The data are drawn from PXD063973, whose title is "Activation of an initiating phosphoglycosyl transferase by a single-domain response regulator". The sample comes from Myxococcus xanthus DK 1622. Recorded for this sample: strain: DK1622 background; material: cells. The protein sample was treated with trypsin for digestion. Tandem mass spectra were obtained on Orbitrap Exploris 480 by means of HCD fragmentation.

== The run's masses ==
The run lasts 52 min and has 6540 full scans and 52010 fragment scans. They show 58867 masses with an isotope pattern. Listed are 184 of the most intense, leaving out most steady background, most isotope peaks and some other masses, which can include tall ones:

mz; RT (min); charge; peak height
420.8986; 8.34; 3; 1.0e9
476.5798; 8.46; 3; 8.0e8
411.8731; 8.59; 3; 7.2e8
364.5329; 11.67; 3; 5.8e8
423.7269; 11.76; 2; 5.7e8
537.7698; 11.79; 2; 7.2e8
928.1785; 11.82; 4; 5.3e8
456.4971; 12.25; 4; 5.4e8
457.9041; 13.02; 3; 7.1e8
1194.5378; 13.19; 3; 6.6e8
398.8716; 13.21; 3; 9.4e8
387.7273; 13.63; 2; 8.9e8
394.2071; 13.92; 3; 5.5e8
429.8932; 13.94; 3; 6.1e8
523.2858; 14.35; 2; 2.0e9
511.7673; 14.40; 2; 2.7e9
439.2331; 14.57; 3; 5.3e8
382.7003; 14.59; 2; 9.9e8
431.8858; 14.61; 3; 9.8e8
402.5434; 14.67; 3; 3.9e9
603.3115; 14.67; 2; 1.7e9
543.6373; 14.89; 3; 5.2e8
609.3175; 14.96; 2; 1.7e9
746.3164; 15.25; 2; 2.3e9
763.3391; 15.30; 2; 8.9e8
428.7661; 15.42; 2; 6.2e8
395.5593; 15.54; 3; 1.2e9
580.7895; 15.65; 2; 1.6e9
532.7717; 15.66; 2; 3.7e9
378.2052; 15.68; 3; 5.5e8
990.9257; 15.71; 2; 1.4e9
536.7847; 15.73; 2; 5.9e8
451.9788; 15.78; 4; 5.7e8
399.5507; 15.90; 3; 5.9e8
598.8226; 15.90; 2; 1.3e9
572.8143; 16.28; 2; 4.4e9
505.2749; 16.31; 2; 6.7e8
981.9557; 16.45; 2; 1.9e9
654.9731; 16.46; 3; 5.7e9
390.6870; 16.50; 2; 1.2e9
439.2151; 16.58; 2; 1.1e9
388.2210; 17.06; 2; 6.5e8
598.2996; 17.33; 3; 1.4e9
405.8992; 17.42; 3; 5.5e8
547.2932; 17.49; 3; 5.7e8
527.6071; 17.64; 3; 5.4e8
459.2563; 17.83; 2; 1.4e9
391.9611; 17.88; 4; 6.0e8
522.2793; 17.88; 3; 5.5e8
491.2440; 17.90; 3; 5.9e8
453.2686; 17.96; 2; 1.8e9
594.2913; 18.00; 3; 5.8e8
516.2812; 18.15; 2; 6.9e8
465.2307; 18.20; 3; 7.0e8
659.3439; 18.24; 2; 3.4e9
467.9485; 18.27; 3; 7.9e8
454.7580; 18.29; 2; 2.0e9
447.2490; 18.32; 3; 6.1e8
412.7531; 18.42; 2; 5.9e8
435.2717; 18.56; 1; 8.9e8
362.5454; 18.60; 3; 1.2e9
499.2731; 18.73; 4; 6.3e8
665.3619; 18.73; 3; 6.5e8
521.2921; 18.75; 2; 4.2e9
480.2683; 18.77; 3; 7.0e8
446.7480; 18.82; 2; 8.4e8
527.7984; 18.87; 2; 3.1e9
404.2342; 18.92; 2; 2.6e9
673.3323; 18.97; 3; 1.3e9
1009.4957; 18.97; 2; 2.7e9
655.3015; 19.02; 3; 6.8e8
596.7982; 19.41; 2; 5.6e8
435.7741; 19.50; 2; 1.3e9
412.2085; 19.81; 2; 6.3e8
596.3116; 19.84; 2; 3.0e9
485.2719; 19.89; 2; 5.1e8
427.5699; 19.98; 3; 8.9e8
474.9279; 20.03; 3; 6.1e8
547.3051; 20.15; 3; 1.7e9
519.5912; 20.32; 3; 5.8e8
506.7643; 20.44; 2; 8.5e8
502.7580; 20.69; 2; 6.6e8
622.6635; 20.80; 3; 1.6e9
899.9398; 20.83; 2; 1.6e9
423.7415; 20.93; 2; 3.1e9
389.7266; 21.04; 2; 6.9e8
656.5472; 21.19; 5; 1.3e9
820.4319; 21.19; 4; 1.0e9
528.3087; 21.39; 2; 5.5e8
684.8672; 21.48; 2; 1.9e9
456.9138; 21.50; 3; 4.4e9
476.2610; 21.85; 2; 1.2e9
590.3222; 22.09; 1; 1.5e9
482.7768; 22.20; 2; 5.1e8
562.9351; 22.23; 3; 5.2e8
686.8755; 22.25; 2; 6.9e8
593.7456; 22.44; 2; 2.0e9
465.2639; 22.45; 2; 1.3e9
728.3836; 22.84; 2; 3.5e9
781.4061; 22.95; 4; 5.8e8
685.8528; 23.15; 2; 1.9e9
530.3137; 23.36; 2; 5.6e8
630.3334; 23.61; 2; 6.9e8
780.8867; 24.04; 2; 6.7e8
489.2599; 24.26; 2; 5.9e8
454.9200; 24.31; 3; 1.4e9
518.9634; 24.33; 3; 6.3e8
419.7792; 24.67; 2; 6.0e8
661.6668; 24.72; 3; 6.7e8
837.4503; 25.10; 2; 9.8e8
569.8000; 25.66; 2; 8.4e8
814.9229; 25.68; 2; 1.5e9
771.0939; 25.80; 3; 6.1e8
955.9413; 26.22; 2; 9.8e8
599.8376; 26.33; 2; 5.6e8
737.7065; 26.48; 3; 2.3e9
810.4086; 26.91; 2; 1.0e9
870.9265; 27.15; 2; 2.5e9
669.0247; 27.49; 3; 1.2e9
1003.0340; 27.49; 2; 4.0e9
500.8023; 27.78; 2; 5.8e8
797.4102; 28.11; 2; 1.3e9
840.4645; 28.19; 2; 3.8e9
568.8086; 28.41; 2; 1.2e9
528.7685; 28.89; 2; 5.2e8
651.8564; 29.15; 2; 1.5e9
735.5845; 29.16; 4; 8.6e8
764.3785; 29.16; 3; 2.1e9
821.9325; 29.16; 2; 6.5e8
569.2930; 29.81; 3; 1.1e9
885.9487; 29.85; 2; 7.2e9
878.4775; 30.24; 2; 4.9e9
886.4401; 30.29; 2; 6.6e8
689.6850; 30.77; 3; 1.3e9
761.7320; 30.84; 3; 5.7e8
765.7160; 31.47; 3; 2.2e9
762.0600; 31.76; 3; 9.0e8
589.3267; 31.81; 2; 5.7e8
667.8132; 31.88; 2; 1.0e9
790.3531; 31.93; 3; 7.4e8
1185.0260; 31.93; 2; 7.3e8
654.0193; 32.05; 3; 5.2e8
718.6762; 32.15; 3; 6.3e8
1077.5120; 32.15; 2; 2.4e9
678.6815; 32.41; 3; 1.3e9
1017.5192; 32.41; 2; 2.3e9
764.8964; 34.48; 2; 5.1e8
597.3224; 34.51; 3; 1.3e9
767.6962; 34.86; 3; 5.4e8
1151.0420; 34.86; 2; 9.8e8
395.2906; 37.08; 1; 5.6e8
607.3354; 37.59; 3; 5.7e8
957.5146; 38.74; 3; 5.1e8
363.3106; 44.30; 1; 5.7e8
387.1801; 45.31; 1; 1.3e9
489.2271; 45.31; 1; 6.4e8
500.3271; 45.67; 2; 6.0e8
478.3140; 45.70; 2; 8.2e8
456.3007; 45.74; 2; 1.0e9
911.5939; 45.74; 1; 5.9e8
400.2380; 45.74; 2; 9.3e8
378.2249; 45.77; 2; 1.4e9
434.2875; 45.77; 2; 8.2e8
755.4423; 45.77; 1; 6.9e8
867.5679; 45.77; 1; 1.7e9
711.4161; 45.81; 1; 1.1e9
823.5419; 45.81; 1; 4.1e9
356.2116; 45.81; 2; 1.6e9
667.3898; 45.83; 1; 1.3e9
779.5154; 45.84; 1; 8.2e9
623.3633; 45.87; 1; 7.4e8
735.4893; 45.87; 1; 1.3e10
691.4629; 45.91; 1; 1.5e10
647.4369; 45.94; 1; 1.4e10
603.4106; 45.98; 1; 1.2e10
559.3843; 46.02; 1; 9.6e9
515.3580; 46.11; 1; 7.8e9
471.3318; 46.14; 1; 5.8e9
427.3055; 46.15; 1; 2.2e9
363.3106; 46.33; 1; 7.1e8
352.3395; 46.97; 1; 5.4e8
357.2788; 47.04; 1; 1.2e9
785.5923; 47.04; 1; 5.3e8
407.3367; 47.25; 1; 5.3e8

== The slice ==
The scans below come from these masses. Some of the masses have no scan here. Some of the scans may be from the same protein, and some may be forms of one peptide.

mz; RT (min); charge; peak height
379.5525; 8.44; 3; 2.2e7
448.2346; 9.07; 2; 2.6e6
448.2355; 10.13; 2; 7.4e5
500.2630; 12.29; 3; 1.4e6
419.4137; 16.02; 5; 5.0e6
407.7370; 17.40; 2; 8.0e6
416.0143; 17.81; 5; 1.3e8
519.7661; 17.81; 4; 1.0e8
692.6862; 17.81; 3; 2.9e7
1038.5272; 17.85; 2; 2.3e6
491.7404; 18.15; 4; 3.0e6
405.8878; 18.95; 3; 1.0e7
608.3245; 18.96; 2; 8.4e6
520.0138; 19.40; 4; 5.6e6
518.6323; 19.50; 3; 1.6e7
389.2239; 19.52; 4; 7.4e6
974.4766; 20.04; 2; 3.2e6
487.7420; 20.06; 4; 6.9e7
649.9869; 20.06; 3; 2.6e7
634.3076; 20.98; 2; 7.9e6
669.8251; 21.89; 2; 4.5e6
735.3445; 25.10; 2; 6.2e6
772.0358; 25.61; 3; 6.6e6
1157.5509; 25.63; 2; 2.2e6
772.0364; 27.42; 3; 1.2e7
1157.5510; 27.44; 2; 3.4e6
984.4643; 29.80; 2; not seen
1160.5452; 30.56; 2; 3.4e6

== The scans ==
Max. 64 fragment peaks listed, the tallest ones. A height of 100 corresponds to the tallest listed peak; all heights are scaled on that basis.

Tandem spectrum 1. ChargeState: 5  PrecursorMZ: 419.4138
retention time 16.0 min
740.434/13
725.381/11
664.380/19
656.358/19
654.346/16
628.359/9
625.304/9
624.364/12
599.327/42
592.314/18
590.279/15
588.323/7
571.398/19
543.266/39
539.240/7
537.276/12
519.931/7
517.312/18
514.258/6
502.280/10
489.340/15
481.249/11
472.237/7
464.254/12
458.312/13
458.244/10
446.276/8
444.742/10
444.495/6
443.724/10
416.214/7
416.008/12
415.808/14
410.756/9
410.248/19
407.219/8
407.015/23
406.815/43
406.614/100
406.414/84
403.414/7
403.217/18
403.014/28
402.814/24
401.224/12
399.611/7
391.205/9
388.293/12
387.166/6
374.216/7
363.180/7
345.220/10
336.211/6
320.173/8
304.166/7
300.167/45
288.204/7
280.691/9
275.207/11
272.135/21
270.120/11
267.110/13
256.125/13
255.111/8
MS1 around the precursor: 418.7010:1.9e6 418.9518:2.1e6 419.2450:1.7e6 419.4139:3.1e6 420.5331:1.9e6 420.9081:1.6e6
Ion assignments: 406.614 prec-CH4SO(5+) iso1 | 406.414 prec-CH4SO(5+) | 406.815 prec-CH4SO(5+) iso2 | 407.015 prec-CH4SO(5+) iso3 | 489.340 y4 | 415.808 prec-NH3(5+) | 416.008 prec-NH3(5+) iso1 | 464.254 y12(3+) | 388.293 y3 | 275.207 y2 | 458.244 y8-H2O(2+) | 280.691 y5(2+) | 255.111 b3-CH4SO | 539.240 b5-CH4SO | 336.211 y6-H2O(2+)
ID: M(+15.99)GNFHVSIKEEDEATLKK with an M+1 precursor, 0.20; or MGNFH(+15.99)VSIKEEDEATLKK with an M+1 precursor, 0.10; or other, 0.70
Source protein: Antifreeze protein (MXAN_5582, Q1D0V2), if the peptide is right

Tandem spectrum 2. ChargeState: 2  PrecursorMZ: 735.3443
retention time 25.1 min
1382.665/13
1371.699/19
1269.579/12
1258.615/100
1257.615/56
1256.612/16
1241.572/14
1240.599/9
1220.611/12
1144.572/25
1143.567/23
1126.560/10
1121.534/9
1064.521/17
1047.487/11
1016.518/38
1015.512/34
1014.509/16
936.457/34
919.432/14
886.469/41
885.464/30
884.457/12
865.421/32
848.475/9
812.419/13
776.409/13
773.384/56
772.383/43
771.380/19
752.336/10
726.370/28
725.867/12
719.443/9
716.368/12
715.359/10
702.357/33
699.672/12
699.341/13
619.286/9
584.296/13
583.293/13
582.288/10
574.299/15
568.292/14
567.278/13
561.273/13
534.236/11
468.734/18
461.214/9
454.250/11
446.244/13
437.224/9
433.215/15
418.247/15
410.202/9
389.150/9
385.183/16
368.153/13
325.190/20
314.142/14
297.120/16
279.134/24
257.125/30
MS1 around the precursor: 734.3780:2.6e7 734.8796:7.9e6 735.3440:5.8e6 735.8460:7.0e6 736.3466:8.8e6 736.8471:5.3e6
Ion assignments: 936.457 b9 | 702.357 b7 | 865.421 b8 | 1064.521 b10 | 574.299 b6 | 418.247 a5 | 919.432 b9-NH3 | 446.244 b5 | 534.236 y5 | 1047.487 b10-NH3 | 389.150 y4-NH3 | 1121.534 b11
ID: LAGGFQQYAQGQAM, 0.99
Source protein: Antifreeze protein (MXAN_5582, Q1D0V2)

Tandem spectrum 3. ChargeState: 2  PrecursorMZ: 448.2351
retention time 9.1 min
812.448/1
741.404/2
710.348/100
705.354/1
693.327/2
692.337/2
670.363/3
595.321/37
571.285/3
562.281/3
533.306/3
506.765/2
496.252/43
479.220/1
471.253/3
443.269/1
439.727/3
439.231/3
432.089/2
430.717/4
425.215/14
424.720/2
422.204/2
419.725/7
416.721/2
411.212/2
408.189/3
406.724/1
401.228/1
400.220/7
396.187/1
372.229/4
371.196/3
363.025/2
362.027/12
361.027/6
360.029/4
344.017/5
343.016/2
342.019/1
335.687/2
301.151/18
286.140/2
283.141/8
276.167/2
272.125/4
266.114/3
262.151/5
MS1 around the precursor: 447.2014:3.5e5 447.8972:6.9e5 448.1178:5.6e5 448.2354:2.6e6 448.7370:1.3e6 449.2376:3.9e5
Ion assignments: 710.348 y6 | 496.252 y4 | 595.321 y5 | 301.151 b3 | 425.215 y3 | 283.141 b3-H2O | 419.725 y7(2+) | 400.220 b4 | 262.151 y2 | 439.727 prec-NH3(2+) | 439.231 prec-H2O(2+) | 408.189 y3-NH3 | 471.253 b5 | 286.140 int. DVA | 692.337 y6-H2O | 411.212 y7-NH3(2+) | 693.327 y6-NH3 | 479.220 y4-NH3
ID: GKDVAYSR, 0.99
Source protein: Antifreeze protein (MXAN_5582, Q1D0V2)

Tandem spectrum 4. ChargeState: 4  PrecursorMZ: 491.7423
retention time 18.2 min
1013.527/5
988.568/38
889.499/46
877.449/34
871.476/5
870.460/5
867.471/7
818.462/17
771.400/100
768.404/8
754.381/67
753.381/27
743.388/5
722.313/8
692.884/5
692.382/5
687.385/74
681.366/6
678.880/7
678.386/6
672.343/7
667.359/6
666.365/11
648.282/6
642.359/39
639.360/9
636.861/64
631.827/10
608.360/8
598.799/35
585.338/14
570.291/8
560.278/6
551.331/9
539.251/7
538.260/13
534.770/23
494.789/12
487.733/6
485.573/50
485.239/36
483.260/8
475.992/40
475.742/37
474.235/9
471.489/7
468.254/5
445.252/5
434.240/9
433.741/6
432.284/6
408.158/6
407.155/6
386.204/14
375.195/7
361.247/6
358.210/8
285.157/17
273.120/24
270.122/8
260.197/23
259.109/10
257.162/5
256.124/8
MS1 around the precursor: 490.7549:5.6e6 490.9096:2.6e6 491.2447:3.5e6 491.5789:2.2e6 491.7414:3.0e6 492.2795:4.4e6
Ion assignments: 475.992 prec-CH4SO(4+) iso1 | 475.742 prec-CH4SO(4+) | 260.197 y2 | 631.827 y11(2+) | 681.366 y12(2+) | 361.247 y3 | 432.284 y4
ID: M(+15.99)GNFHVSIKEEDEATLK, 0.90
Source protein: Antifreeze protein (MXAN_5582, Q1D0V2)

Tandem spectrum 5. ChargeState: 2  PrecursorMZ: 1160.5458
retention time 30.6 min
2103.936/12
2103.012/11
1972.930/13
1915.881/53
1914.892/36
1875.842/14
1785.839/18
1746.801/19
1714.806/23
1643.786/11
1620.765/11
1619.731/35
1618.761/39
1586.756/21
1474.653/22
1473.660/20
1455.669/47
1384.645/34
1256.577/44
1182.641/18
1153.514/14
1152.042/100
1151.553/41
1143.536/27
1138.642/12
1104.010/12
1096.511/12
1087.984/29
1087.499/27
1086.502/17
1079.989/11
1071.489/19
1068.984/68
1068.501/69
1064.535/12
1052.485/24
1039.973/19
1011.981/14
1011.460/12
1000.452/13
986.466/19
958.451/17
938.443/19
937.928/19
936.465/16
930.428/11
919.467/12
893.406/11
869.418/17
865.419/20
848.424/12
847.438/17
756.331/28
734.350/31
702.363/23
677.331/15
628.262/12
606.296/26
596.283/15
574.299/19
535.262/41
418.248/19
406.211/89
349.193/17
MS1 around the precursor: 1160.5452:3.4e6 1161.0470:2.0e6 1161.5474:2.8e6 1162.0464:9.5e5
Ion assignments: none
ID: unknown

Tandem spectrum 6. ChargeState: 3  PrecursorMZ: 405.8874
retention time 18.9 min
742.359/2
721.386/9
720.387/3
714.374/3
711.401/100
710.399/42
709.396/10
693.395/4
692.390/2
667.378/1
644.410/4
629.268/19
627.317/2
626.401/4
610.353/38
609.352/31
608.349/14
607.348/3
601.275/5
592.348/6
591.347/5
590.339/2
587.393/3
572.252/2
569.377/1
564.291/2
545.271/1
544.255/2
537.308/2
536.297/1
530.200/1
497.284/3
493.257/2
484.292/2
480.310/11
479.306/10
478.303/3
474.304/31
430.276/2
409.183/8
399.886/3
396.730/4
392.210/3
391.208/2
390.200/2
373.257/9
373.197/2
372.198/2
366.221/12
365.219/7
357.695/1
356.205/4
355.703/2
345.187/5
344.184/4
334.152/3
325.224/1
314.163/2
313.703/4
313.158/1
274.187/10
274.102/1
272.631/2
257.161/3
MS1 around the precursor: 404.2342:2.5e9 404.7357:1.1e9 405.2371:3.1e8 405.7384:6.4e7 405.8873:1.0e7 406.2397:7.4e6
Ion assignments: 474.304 y4 | 629.268 b6 | 274.187 y2 | 373.257 y3 | 409.183 b4 | 601.275 a6 | 313.703 y6-H2O(2+) | 644.410 y6 | 626.401 y6-H2O | 399.886 prec-H2O(3+) | 257.161 y2-NH3 | 587.393 y5 | 334.152 b3-H2O | 572.252 b5 | 742.359 b7 | 544.255 a5 | 569.377 y5-H2O
ID: HVDGYGLTVVR, 0.99
Source protein: Antifreeze protein (MXAN_5582, Q1D0V2)

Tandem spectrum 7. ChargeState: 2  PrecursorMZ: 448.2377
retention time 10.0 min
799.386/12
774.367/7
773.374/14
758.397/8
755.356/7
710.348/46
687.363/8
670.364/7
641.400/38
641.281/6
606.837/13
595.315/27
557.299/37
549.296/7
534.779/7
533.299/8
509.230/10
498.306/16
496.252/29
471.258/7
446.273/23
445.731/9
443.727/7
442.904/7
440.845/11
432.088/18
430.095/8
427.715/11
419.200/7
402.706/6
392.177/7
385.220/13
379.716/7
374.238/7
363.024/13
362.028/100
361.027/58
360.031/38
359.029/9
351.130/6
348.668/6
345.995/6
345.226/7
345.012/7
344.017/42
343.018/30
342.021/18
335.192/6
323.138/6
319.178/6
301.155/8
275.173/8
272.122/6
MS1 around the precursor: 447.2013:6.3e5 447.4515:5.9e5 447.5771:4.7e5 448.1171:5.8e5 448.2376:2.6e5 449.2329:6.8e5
Same precursor as scan 3. The peaks in common include that scan's b3, b5, y4, y5 and y6.
Ion assignments: 710.348 y6 | 496.252 y4 | 595.315 y5 | 301.155 b3 | 471.258 b5
ID: GKDVAYSR, 0.65; or other, 0.35
Source protein: Antifreeze protein (MXAN_5582, Q1D0V2), if the peptide is right

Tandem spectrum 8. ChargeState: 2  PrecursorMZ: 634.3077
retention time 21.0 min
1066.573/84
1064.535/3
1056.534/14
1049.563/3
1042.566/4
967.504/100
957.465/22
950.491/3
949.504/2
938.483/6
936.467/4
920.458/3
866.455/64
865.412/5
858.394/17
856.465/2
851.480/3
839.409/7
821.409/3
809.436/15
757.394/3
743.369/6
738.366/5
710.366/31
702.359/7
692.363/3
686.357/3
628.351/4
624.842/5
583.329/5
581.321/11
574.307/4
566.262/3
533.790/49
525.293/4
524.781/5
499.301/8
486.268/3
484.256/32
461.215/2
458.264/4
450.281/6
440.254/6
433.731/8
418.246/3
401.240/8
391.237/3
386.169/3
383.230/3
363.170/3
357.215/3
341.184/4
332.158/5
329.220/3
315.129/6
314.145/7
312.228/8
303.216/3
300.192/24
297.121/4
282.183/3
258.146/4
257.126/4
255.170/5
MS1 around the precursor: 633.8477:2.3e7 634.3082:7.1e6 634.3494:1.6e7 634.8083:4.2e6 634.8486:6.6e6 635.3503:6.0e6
Against scan 2, this peptide measures about 202.07 Da lighter. Recurring here: scan 2's b6, b7, b8, b9 and b10. Shifted by that mass: that scan's y5 to 332.158 (y3 here).
Ion assignments: 702.359 b7 | 315.129 y3-NH3 | 332.158 y3 | 865.412 b8 | 936.467 b9 | 574.307 b6 | 386.169 y4-NH3 | 566.262 y5 | 1064.535 b10
ID: LAGGFQQYAQGQ, 0.60; or other, 0.40
Source protein: Antifreeze protein (MXAN_5582, Q1D0V2), if the peptide is right

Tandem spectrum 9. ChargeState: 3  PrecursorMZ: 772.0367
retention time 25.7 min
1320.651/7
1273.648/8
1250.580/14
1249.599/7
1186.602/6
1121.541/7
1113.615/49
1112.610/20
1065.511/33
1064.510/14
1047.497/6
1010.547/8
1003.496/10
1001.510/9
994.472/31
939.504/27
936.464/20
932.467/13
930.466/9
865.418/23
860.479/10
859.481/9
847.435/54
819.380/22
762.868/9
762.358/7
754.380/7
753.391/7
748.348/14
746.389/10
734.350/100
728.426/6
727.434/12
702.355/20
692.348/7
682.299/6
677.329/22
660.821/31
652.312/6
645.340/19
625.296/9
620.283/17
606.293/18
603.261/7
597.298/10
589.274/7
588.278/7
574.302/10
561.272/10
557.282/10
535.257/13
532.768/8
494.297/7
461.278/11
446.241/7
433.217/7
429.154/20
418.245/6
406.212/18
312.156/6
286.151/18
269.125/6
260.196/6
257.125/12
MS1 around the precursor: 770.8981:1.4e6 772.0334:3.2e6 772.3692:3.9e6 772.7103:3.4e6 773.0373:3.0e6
Relative to scan 2, the neutral mass is about 844.41 Da heavier. The peaks in common include scan 2's b5, b6, b7, b8, b9, b10 and b11.
Ion assignments: 734.350 y8 | 847.435 y9 | 1065.511 y11 | 994.472 y10 | 865.418 b8 | 677.329 y7 | 702.355 b7 | 936.464 b9 | 406.212 y4 | 606.293 y6 | 1064.510 b10 | 1250.580 y13 | 535.257 y5 | 257.125 int. QQ | 557.282 b6-NH3 | 597.298 y12(2+) | 574.302 b6 | 1001.510 y11-CH4SO | 588.278 y6-H2O | 1249.599 b12 | 1320.651 b13 | 1121.541 b11 | 446.241 b5 | 589.274 y6-NH3 | 418.245 a5 | 1047.497 b10-NH3
ID: LAGGFQQYAQGQAM(+15.99)LGAAEGMAK, 0.99
Source protein: Antifreeze protein (MXAN_5582, Q1D0V2)

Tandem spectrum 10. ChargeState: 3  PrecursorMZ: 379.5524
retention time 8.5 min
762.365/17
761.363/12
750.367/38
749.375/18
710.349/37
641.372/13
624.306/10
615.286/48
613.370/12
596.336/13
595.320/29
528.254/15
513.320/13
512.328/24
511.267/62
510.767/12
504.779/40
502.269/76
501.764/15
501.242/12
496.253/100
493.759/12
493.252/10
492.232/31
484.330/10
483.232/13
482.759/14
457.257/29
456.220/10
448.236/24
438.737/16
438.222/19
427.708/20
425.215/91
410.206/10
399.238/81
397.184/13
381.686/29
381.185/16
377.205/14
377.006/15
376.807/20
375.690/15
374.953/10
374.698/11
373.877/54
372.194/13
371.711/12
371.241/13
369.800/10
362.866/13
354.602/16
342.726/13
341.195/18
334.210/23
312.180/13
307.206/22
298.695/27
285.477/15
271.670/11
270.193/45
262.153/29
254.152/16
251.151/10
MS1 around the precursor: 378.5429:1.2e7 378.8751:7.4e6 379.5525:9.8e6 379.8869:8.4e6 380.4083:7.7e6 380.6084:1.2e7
Against scan 3, this peptide measures about 241.18 Da heavier. The peaks in common include scan 3's y2, y3, y4, y5 and y6.
Ion assignments: 496.253 y4 | 425.215 y3 | 373.877 prec-NH3(3+) | 504.779 y9(2+) | 710.349 y6 | 262.153 y2 | 595.320 y5 | 448.236 y8(2+) | 271.670 b5(2+)
ID: KLGKDVAYSR, 0.99
Source protein: Antifreeze protein (MXAN_5582, Q1D0V2)

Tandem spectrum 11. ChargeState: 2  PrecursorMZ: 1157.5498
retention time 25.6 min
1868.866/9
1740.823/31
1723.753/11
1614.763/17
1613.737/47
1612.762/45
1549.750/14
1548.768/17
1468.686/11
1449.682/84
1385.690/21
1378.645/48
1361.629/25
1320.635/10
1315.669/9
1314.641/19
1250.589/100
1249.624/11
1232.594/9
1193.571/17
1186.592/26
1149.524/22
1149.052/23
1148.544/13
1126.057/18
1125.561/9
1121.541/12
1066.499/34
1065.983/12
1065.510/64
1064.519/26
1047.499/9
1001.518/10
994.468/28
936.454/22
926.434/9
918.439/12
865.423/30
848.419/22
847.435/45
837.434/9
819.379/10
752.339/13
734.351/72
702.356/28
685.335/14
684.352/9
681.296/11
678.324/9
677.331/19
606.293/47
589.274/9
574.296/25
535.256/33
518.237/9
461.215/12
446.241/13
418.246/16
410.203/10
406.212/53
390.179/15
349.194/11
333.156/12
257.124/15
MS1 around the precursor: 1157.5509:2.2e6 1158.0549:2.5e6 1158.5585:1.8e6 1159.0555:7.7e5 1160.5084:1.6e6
Same neutral mass as scan 9, in a different charge state and at about the same time. Recurring here: that scan's y5, y6, y7, y8, y9, y10, y11 and y13.
Ion assignments: 1250.589 y13 | 1449.682 y15 | 734.351 y8 | 1065.510 y11 | 406.212 y4 | 1378.645 y14 | 606.293 y6 | 847.435 y9 | 1612.762 y16 | 535.256 y5 | 1740.823 y17 | 865.423 b8 | 702.356 b7 | 994.468 y10 | 1064.519 b10 | 1186.592 y13-CH4SO | 1361.629 y14-NH3 | 574.296 b6 | 1149.052 prec-H2O(2+) iso1 | 936.454 b9 | 1385.690 y15-CH4SO | 677.331 y7 | 1314.641 y14-CH4SO | 1126.057 prec-CH4SO(2+) iso1 | 1193.571 y12 | 418.246 a5 | 390.179 int. GGFQ | 257.124 int. QQ | 685.335 b7-NH3 | 1148.544 prec-H2O(2+) | 446.241 b5 | 333.156 int. GFQ | 461.215 int. GFQQ | 1121.541 b11 | 349.194 y3 | 1320.635 b13 | 684.352 b7-H2O | 1125.561 prec-CH4SO(2+) | 1047.499 b10-NH3 | 1868.866 y18
ID: LAGGFQQYAQGQAM(+15.99)LGAAEGMAK, 0.99
Source protein: Antifreeze protein (MXAN_5582, Q1D0V2)

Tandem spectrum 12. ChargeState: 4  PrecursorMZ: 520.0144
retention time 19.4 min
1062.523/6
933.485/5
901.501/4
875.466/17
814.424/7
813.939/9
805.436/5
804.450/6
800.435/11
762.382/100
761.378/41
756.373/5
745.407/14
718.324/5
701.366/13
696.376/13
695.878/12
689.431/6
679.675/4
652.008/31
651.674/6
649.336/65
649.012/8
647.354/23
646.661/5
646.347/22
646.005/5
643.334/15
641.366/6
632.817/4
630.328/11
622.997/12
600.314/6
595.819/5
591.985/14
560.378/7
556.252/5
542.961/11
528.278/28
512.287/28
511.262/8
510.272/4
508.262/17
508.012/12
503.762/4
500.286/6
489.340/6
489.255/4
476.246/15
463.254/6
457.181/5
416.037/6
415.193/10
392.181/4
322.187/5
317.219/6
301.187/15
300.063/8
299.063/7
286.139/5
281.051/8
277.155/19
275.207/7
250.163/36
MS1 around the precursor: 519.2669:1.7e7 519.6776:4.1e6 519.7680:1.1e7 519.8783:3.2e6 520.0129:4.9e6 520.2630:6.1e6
Ion assignments: 591.985 y15(3+) | 745.407 y13(2+) | 696.376 y12(2+) iso1 | 695.878 y12(2+) | 542.961 y14(3+) | 813.939 y14(2+) | 649.012 y17(3+) | 560.378 y5 | 275.207 y2 | 689.431 y6 | 804.450 y7 | 489.340 y4 | 1062.523 y9 | 933.485 y8 | 595.819 y10(2+) | 805.436 y14-NH3(2+)
ID: MGNFHVSIKEEDEATLKK with an M+1 precursor, 0.50; or MGN(+0.98)FHVSIKEEDEATLKK, 0.35; or other, 0.15
Source protein: Antifreeze protein (MXAN_5582, Q1D0V2)

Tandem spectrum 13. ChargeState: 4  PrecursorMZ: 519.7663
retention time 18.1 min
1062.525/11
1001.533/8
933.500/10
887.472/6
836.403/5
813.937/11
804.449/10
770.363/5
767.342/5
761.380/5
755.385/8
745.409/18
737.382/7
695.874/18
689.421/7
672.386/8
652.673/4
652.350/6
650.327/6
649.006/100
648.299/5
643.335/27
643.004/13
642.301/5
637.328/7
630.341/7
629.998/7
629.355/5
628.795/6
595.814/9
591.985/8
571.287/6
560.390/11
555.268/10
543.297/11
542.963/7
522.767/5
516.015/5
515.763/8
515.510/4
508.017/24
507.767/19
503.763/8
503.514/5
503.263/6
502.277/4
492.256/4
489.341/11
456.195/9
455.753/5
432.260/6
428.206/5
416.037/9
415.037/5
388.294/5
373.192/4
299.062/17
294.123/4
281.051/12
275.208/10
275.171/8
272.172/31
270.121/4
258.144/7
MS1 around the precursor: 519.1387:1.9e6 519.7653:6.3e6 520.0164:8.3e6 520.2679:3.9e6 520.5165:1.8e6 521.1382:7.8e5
Ion assignments: 649.006 y17(3+) | 507.767 b9(2+) | 745.409 y13(2+) | 695.874 y12(2+) | 543.297 y14(3+) iso1 | 1062.525 y9 | 489.341 y4 | 813.937 y14(2+) | 275.208 y2 | 804.449 y7 | 933.500 y8 | 595.814 y10(2+) | 515.763 prec-NH3(4+) iso1 | 672.386 y6-NH3 | 591.985 y15(3+) | 629.998 y16(3+) | 542.963 y14(3+) | 689.421 y6 | 258.144 int. KE | 887.472 y15(2+) | 652.350 y11(2+) | 388.294 y3 | 516.015 prec-NH3(4+) iso2 | 522.767 y9-H2O(2+) | 515.510 prec-NH3(4+) | 294.123 b5(2+)
ID: MGNFHVSIKEEDEATLKK, 0.99
Source protein: Antifreeze protein (MXAN_5582, Q1D0V2)

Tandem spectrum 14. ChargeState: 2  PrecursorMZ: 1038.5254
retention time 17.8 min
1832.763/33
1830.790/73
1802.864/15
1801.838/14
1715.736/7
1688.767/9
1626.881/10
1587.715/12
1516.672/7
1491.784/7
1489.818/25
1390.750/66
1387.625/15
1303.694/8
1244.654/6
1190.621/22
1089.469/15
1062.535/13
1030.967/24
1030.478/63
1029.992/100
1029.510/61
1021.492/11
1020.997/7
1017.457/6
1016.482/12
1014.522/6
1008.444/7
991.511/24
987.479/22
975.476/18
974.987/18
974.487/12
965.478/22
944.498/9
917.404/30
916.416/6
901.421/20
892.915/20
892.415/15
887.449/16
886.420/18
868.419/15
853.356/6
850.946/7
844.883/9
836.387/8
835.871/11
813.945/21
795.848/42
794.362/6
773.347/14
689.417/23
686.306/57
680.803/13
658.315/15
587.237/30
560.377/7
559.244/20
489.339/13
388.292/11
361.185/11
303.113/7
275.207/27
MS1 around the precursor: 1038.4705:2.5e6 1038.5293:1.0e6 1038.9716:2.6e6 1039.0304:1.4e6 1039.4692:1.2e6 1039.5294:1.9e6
Same neutral mass as scan 13, at another charge and at about the same time. Recurring here: that scan's y2, y3, y4, y6, y9 and y14(2+).
Ion assignments: 1029.992 prec-NH3(2+) | 1390.750 y12 | 1029.510 prec-H2O(2+) | 686.306 b6 | 587.237 b5 | 275.207 y2 | 1489.818 y13 | 689.417 y6 | 1190.621 y10 | 965.478 b17(2+) | 813.945 y14(2+) | 559.244 a5 | 901.421 b16(2+) | 892.915 b16-NH3(2+) | 886.420 b8 | 1387.625 b12 | 892.415 b16-H2O(2+) | 868.419 b8-H2O | 658.315 a6 | 1801.838 b16 | 773.347 b7 | 489.339 y4 | 1062.535 y9 | 1587.715 b14 | 835.871 b15-H2O(2+) | 388.292 y3 | 1626.881 y14 | 844.883 b15(2+) | 1688.767 b15 | 944.498 y16(2+) | 1303.694 y11 | 1516.672 b13 | 560.377 y5 | 303.113 b3 | 1014.522 b9 | 794.362 b14(2+)
ID: MGNFHVSIKEEDEATLKK, 0.99
Source protein: Antifreeze protein (MXAN_5582, Q1D0V2)

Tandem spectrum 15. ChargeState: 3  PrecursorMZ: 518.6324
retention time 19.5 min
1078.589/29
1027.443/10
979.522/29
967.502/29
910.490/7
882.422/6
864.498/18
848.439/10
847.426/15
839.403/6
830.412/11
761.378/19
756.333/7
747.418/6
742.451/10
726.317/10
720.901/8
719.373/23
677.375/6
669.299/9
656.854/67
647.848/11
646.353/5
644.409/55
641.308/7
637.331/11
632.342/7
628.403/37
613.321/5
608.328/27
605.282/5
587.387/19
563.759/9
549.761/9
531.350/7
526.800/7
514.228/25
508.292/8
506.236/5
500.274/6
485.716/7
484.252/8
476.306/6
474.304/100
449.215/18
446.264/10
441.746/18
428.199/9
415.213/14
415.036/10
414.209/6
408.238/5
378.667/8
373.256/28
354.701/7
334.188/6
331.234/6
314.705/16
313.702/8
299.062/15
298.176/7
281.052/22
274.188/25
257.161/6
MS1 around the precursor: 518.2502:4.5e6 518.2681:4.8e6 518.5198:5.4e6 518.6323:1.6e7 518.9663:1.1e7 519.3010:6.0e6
Compared with scan 6, the neutral mass is about 338.23 Da heavier. The peaks in common include scan 6's y2, y3, y4, y5 and y6. Moved by the same mass: scan 6's b4 to 747.418 (b7 here), b6 to 967.502 (b9 here).
Ion assignments: 474.304 y4 | 656.854 y12(2+) | 644.409 y6 | 979.522 y9 | 1078.589 y10 | 967.502 b9 | 373.256 y3 | 608.328 y11(2+) | 274.188 y2 | 587.387 y5 | 449.215 int. PHVD | 864.498 y8 | 647.848 y12-H2O(2+) | 669.299 int. PHVDGY | 313.702 y6-H2O(2+) | 720.901 y13(2+) | 484.252 b9(2+) | 632.342 b12-NH3(2+) | 257.161 y2-NH3 | 334.188 int. PHV | 747.418 b7 | 506.236 int. PHVDG
ID: LKPHVDGYGLTVVR, 0.99
Source protein: Antifreeze protein (MXAN_5582, Q1D0V2)

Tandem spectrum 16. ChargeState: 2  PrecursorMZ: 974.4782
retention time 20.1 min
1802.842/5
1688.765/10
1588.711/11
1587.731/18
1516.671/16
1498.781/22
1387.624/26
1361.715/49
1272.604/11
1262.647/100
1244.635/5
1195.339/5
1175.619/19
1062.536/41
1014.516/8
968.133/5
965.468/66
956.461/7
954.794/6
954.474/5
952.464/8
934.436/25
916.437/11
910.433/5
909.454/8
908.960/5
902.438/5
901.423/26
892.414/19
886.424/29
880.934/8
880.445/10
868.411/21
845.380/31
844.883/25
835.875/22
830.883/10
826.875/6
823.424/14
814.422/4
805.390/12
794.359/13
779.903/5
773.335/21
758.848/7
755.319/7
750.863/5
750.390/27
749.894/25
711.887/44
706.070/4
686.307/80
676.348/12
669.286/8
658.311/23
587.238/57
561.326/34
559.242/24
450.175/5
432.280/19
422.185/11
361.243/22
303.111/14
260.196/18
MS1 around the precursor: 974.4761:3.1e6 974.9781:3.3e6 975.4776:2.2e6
Against scan 4, this peptide measures about 16.00 Da lighter. Recurring here: that scan's y2, y3 and y4.
Ion assignments: 1262.647 y11 | 686.307 b6 | 965.468 prec-H2O(2+) | 587.238 b5 | 1361.715 y12 | 1062.536 y9 | 561.326 y5 | 845.380 b15(2+) iso1 | 886.424 b8 | 750.390 y13(2+) iso1 | 901.423 b16(2+) | 1387.624 b12 | 749.894 y13(2+) | 844.883 b15(2+) | 934.436 y8 | 559.242 a5 | 658.311 a6 | 835.875 b15-H2O(2+) | 361.243 y3 | 1498.781 y13 | 773.335 b7 | 868.411 b8-H2O | 432.280 y4 | 892.414 b16-H2O(2+) | 1175.619 y10 | 260.196 y2 | 1516.671 b13 | 303.111 b3 | 823.424 y14(2+) | 794.359 b14(2+) | 676.348 y6 | 805.390 y7 | 1272.604 b11 | 916.437 y8-H2O | 422.185 a4 | 1688.765 b15 | 880.445 y15(2+) | 1014.516 b9 | 909.454 y16(2+) iso1 | 669.286 b6-NH3 | 755.319 b7-H2O | 758.848 b13(2+) | 450.175 b4 | 908.960 y16(2+) | 1244.635 y11-H2O | 814.422 y14-H2O(2+)
ID: MGNFHVSIKEEDEATLK, 0.99
Source protein: Antifreeze protein (MXAN_5582, Q1D0V2)

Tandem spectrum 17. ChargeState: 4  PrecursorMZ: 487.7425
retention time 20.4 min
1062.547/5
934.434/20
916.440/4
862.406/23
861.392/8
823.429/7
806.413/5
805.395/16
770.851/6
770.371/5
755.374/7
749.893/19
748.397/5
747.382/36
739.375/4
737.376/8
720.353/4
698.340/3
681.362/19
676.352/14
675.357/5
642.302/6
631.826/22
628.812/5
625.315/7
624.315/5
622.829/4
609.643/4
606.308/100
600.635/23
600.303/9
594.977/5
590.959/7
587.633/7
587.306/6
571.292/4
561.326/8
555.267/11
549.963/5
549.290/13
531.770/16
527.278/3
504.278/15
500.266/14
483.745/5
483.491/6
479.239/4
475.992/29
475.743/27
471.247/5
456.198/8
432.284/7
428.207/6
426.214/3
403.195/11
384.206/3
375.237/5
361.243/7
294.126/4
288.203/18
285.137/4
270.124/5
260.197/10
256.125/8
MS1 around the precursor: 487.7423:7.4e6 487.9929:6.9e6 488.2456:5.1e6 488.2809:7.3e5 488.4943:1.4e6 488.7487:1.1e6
The same neutral mass as scan 16, in a different charge state and at about the same time. The peaks in common include that scan's y4, y5, y6, y7, y8, y9, y13(2+) and y14(2+).
Ion assignments: 606.308 y16(3+) | 631.826 y11(2+) | 934.434 y8 | 681.362 y12(2+) | 749.893 y13(2+) | 805.395 y7 | 531.770 y9(2+) | 676.352 y6 | 500.266 y13(3+) | 549.290 y14(3+) | 403.195 y7(2+) | 260.197 y2 | 561.326 y5 | 456.198 int. GNFH | 361.243 y3 | 432.284 y4 | 823.429 y14(2+) | 587.306 y15(3+) | 483.491 prec-NH3(4+) | 1062.547 y9 | 483.745 prec-NH3(4+) iso1 | 285.137 int. FH | 294.126 b5(2+) | 916.440 y8-H2O | 622.829 y11-H2O(2+) | 384.206 int. FHV
ID: MGNFHVSIKEEDEATLK, 0.99
Source protein: Antifreeze protein (MXAN_5582, Q1D0V2)

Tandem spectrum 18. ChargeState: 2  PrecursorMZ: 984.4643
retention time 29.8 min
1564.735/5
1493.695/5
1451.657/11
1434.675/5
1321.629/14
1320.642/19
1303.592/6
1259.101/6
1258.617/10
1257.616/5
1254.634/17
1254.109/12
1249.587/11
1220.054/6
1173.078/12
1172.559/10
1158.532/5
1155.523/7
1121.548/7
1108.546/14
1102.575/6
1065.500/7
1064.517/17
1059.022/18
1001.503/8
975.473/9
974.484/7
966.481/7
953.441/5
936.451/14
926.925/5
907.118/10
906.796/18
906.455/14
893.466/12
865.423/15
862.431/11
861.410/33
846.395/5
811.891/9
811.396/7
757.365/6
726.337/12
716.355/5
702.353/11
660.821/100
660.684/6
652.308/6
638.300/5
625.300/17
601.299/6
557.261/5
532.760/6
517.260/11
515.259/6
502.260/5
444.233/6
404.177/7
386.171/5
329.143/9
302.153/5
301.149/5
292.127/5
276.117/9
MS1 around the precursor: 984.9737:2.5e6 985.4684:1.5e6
Relative to scan 2, this peptide measures about 498.24 Da heavier. The peaks in common include scan 2's b7, b8, b9, b10 and b11.
Ion assignments: 1320.642 b13 | 1064.517 b10 | 865.423 b8 | 936.451 b9 | 1249.587 b12 | 702.353 b7 | 1451.657 b14 | 517.260 y6 | 329.143 y4-H2O | 276.117 y3 | 975.473 prec-H2O(2+) | 404.177 y5 | 1121.548 b11 | 1303.592 b13-NH3 | 1564.735 b15 | 302.153 int. MLG | 557.261 b6-NH3 | 386.171 y5-H2O | 1434.675 b14-NH3
ID: LAGGFQQYAQGQAMLGAAEG, 0.99
Source protein: Antifreeze protein (MXAN_5582, Q1D0V2)

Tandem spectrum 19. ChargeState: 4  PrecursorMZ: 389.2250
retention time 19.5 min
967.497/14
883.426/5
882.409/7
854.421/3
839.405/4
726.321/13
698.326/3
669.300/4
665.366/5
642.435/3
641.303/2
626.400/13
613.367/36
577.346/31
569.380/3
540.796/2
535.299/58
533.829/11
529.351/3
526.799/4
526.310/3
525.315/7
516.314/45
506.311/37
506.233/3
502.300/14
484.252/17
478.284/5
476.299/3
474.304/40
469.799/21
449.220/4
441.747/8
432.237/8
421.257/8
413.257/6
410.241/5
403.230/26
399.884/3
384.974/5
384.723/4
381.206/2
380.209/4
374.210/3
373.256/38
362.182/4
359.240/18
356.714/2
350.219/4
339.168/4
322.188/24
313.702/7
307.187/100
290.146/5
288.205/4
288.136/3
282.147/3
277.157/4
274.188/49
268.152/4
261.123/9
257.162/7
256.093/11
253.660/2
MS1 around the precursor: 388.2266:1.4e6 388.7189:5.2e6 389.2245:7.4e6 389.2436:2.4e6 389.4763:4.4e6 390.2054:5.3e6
Same neutral mass as scan 15, in a different charge state and at about the same time. The peaks in common include that scan's b9, b9(2+), y2, y3 and y4.
Ion assignments: 274.188 y2 | 474.304 y4 | 373.256 y3 | 484.252 b9(2+) | 967.497 b9 | 626.400 y6-H2O | 257.162 y2-NH3 | 313.702 y6-H2O(2+) | 384.974 prec-NH3(4+) | 384.723 prec-H2O(4+) | 669.300 int. PHVDGY | 374.210 b7(2+) | 569.380 y5-H2O | 506.233 int. PHVDG | 476.299 b4 | 540.796 b10(2+)
ID: LKPHVDGYGLTVVR, 0.90
Source protein: Antifreeze protein (MXAN_5582, Q1D0V2)

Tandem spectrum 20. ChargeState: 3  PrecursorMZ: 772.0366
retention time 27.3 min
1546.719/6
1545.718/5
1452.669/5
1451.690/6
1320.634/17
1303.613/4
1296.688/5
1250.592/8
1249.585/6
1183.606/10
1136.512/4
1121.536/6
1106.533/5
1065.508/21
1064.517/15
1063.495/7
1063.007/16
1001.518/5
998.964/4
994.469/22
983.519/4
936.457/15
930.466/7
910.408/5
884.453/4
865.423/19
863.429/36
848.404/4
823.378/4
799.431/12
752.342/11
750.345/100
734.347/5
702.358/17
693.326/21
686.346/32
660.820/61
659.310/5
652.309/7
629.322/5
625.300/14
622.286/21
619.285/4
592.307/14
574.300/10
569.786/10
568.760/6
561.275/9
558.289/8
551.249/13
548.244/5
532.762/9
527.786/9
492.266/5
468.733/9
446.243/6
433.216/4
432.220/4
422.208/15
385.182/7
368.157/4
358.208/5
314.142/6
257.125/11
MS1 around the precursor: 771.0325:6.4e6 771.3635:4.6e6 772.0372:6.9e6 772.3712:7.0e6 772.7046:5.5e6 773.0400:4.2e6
Same precursor as scan 9, but 2 min later. A modification may sit on another residue here, which would move the fragments between the two sites. Shared peaks include scan 9's b9, b10, b11, b12, b13, y10, y11 and y13.
Ion assignments: 750.345 y8 | 863.429 y9 | 686.346 y8-CH4SO | 994.469 y10 | 622.286 y6 | 693.326 y7 | 1065.508 y11 | 865.423 b8 | 1320.634 b13 | 702.358 b7 | 936.457 b9 | 1064.517 b10 | 422.208 y4 | 551.249 y5 | 799.431 y9-CH4SO | 257.125 int. QQ | 574.300 b6 | 558.289 y6-CH4SO | 1250.592 y13 | 930.466 y10-CH4SO | 385.182 int. AQGQ | 1121.536 b11 | 1451.690 b14 | 446.243 b5 | 1249.585 b12 | 629.322 y7-CH4SO | 734.347 y22(3+) | 358.208 y4-CH4SO | 848.404 b8-NH3 | 1303.613 b13-NH3 | 432.220 y9(2+)
ID: LAGGFQQYAQGQAMLGAAEGM(+15.99)AK, 0.99
Source protein: Antifreeze protein (MXAN_5582, Q1D0V2)

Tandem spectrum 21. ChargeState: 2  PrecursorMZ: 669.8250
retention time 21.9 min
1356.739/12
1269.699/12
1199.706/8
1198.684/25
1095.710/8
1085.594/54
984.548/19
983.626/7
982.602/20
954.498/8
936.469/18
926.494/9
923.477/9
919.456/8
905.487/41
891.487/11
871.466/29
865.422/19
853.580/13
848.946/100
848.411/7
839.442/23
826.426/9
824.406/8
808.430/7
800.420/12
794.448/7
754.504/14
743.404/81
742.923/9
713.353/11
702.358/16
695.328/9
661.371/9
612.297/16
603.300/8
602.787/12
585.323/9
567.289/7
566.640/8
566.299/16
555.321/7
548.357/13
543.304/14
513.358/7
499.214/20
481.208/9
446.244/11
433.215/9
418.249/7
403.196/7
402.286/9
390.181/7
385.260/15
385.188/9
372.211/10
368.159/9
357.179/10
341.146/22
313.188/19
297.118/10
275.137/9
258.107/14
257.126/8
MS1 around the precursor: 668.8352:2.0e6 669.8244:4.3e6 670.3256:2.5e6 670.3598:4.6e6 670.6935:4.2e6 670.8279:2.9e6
Against scan 2, this peptide measures about 131.04 Da lighter. Shared peaks include scan 2's b5, b7, b8 and b9. Moved by the same mass: that scan's y5 to 403.196 (y4 here).
Ion assignments: 865.422 b8 | 936.469 b9 | 702.358 b7 | 258.107 y3-NH3 | 446.244 b5 | 385.188 y4-H2O | 275.137 y3 | 919.456 b9-NH3 | 257.126 y3-H2O | 848.411 b8-NH3 | 418.249 a5 | 403.196 y4
ID: LAGGFQQYAQGQA, 0.90
Source protein: Antifreeze protein (MXAN_5582, Q1D0V2)

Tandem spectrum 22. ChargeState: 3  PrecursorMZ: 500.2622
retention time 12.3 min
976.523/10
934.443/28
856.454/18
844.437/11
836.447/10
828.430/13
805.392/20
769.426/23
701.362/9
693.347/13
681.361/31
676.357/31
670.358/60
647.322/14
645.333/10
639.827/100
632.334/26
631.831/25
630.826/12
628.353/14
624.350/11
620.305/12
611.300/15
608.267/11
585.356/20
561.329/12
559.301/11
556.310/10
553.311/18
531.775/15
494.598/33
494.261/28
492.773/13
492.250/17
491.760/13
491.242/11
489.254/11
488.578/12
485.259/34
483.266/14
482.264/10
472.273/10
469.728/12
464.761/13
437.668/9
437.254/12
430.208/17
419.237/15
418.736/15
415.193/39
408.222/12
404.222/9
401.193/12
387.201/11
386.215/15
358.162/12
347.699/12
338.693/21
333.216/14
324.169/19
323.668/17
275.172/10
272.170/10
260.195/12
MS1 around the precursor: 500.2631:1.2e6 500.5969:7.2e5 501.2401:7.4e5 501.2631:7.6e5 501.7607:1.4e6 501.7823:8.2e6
Against scan 17, this peptide measures about 449.18 Da lighter. The peaks in common include that scan's y2, y5, y6, y7, y8, y9(2+), y11(2+) and y12(2+).
Ion assignments: 494.598 prec-NH3(3+) | 681.361 y12(2+) | 676.357 y6 | 934.443 y8 | 494.261 prec-H2O(3+) | 632.334 y11(2+) iso1 | 631.831 y11(2+) | 338.693 b6-H2O(2+) | 805.392 y7 | 324.169 b3 | 419.237 b4-H2O | 611.300 b11-H2O(2+) | 531.775 y9(2+) | 347.699 b6(2+) | 620.305 b11(2+) | 469.728 b8(2+) | 260.195 y2 | 437.254 b4 | 561.329 y5
ID: HVSIKEEDEATLK, 0.99
Source protein: Antifreeze protein (MXAN_5582, Q1D0V2)

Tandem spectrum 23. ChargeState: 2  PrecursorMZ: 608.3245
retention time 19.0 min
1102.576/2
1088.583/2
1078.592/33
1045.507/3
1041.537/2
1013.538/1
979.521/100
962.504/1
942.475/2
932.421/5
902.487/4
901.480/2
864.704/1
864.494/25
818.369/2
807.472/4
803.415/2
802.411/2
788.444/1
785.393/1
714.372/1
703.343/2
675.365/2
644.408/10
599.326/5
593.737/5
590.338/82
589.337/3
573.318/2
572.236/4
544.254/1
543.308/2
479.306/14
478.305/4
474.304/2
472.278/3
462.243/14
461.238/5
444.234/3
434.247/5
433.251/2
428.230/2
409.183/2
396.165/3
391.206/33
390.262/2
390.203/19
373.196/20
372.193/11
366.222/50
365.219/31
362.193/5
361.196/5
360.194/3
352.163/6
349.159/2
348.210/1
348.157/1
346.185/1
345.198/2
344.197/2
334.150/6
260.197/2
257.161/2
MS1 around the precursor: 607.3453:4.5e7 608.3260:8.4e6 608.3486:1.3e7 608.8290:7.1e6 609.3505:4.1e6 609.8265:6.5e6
The same neutral mass as scan 6, in a different charge state and at about the same time. The peaks in common include scan 6's b4, y4 and y6.
Ion assignments: 979.521 y9 | 1078.592 y10 | 864.494 y8 | 644.408 y6 | 334.150 b3-H2O | 352.163 b3 | 599.326 prec-H2O(2+) | 807.472 y7 | 942.475 b9 | 474.304 y4 | 257.161 y2-NH3 | 1041.537 b10 | 409.183 b4 | 962.504 y9-NH3 | 1013.538 a10
ID: HVDGYGLTVVR, 0.99
Source protein: Antifreeze protein (MXAN_5582, Q1D0V2)

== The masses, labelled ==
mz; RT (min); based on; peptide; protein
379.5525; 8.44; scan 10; KLGKDVAYSR; Antifreeze protein (Q1D0V2)
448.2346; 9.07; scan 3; GKDVAYSR; Antifreeze protein (Q1D0V2)
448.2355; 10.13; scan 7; GKDVAYSR (uncertain); Antifreeze protein (Q1D0V2), if the peptide is right
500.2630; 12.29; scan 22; HVSIKEEDEATLK; Antifreeze protein (Q1D0V2)
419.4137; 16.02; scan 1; M(+15.99)GNFHVSIKEEDEATLKK with an M+1 precursor (only a guess); Antifreeze protein (Q1D0V2), if the peptide is right
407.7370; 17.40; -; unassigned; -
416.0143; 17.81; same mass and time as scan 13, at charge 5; MGNFHVSIKEEDEATLKK; Antifreeze protein (Q1D0V2)
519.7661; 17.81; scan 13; MGNFHVSIKEEDEATLKK; Antifreeze protein (Q1D0V2)
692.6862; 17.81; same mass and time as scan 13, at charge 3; MGNFHVSIKEEDEATLKK; Antifreeze protein (Q1D0V2)
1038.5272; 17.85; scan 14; MGNFHVSIKEEDEATLKK; Antifreeze protein (Q1D0V2)
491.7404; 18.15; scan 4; M(+15.99)GNFHVSIKEEDEATLK; Antifreeze protein (Q1D0V2)
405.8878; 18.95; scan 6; HVDGYGLTVVR; Antifreeze protein (Q1D0V2)
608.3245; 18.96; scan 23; HVDGYGLTVVR; Antifreeze protein (Q1D0V2)
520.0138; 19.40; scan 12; MGNFHVSIKEEDEATLKK with an M+1 precursor (uncertain); Antifreeze protein (Q1D0V2)
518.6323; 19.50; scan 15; LKPHVDGYGLTVVR; Antifreeze protein (Q1D0V2)
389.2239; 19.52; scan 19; LKPHVDGYGLTVVR; Antifreeze protein (Q1D0V2)
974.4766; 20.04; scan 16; MGNFHVSIKEEDEATLK; Antifreeze protein (Q1D0V2)
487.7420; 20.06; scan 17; MGNFHVSIKEEDEATLK; Antifreeze protein (Q1D0V2)
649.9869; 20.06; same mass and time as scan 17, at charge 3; MGNFHVSIKEEDEATLK; Antifreeze protein (Q1D0V2)
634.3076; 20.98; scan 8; LAGGFQQYAQGQ (uncertain); Antifreeze protein (Q1D0V2), if the peptide is right
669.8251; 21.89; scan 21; LAGGFQQYAQGQA; Antifreeze protein (Q1D0V2)
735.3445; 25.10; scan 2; LAGGFQQYAQGQAM; Antifreeze protein (Q1D0V2)
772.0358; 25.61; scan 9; LAGGFQQYAQGQAM(+15.99)LGAAEGMAK; Antifreeze protein (Q1D0V2)
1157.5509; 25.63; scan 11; LAGGFQQYAQGQAM(+15.99)LGAAEGMAK; Antifreeze protein (Q1D0V2)
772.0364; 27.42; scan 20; LAGGFQQYAQGQAMLGAAEGM(+15.99)AK; Antifreeze protein (Q1D0V2)
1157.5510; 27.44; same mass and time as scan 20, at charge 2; LAGGFQQYAQGQAMLGAAEGM(+15.99)AK; Antifreeze protein (Q1D0V2)
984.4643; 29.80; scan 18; LAGGFQQYAQGQAMLGAAEG; Antifreeze protein (Q1D0V2)
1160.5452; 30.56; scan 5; unassigned; -

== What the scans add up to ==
- Scans 2, 3, 4, 6, 9, 10, 11, 12, 13, 14, 15, 16, 17, 18, 19, 20, 21, 22 and 23: 11 peptides of Antifreeze protein (MXAN_5582, Q1D0V2). These scans cover residues 202-265 of its 349 residues. Scans 1, 7 and 8 may belong here too.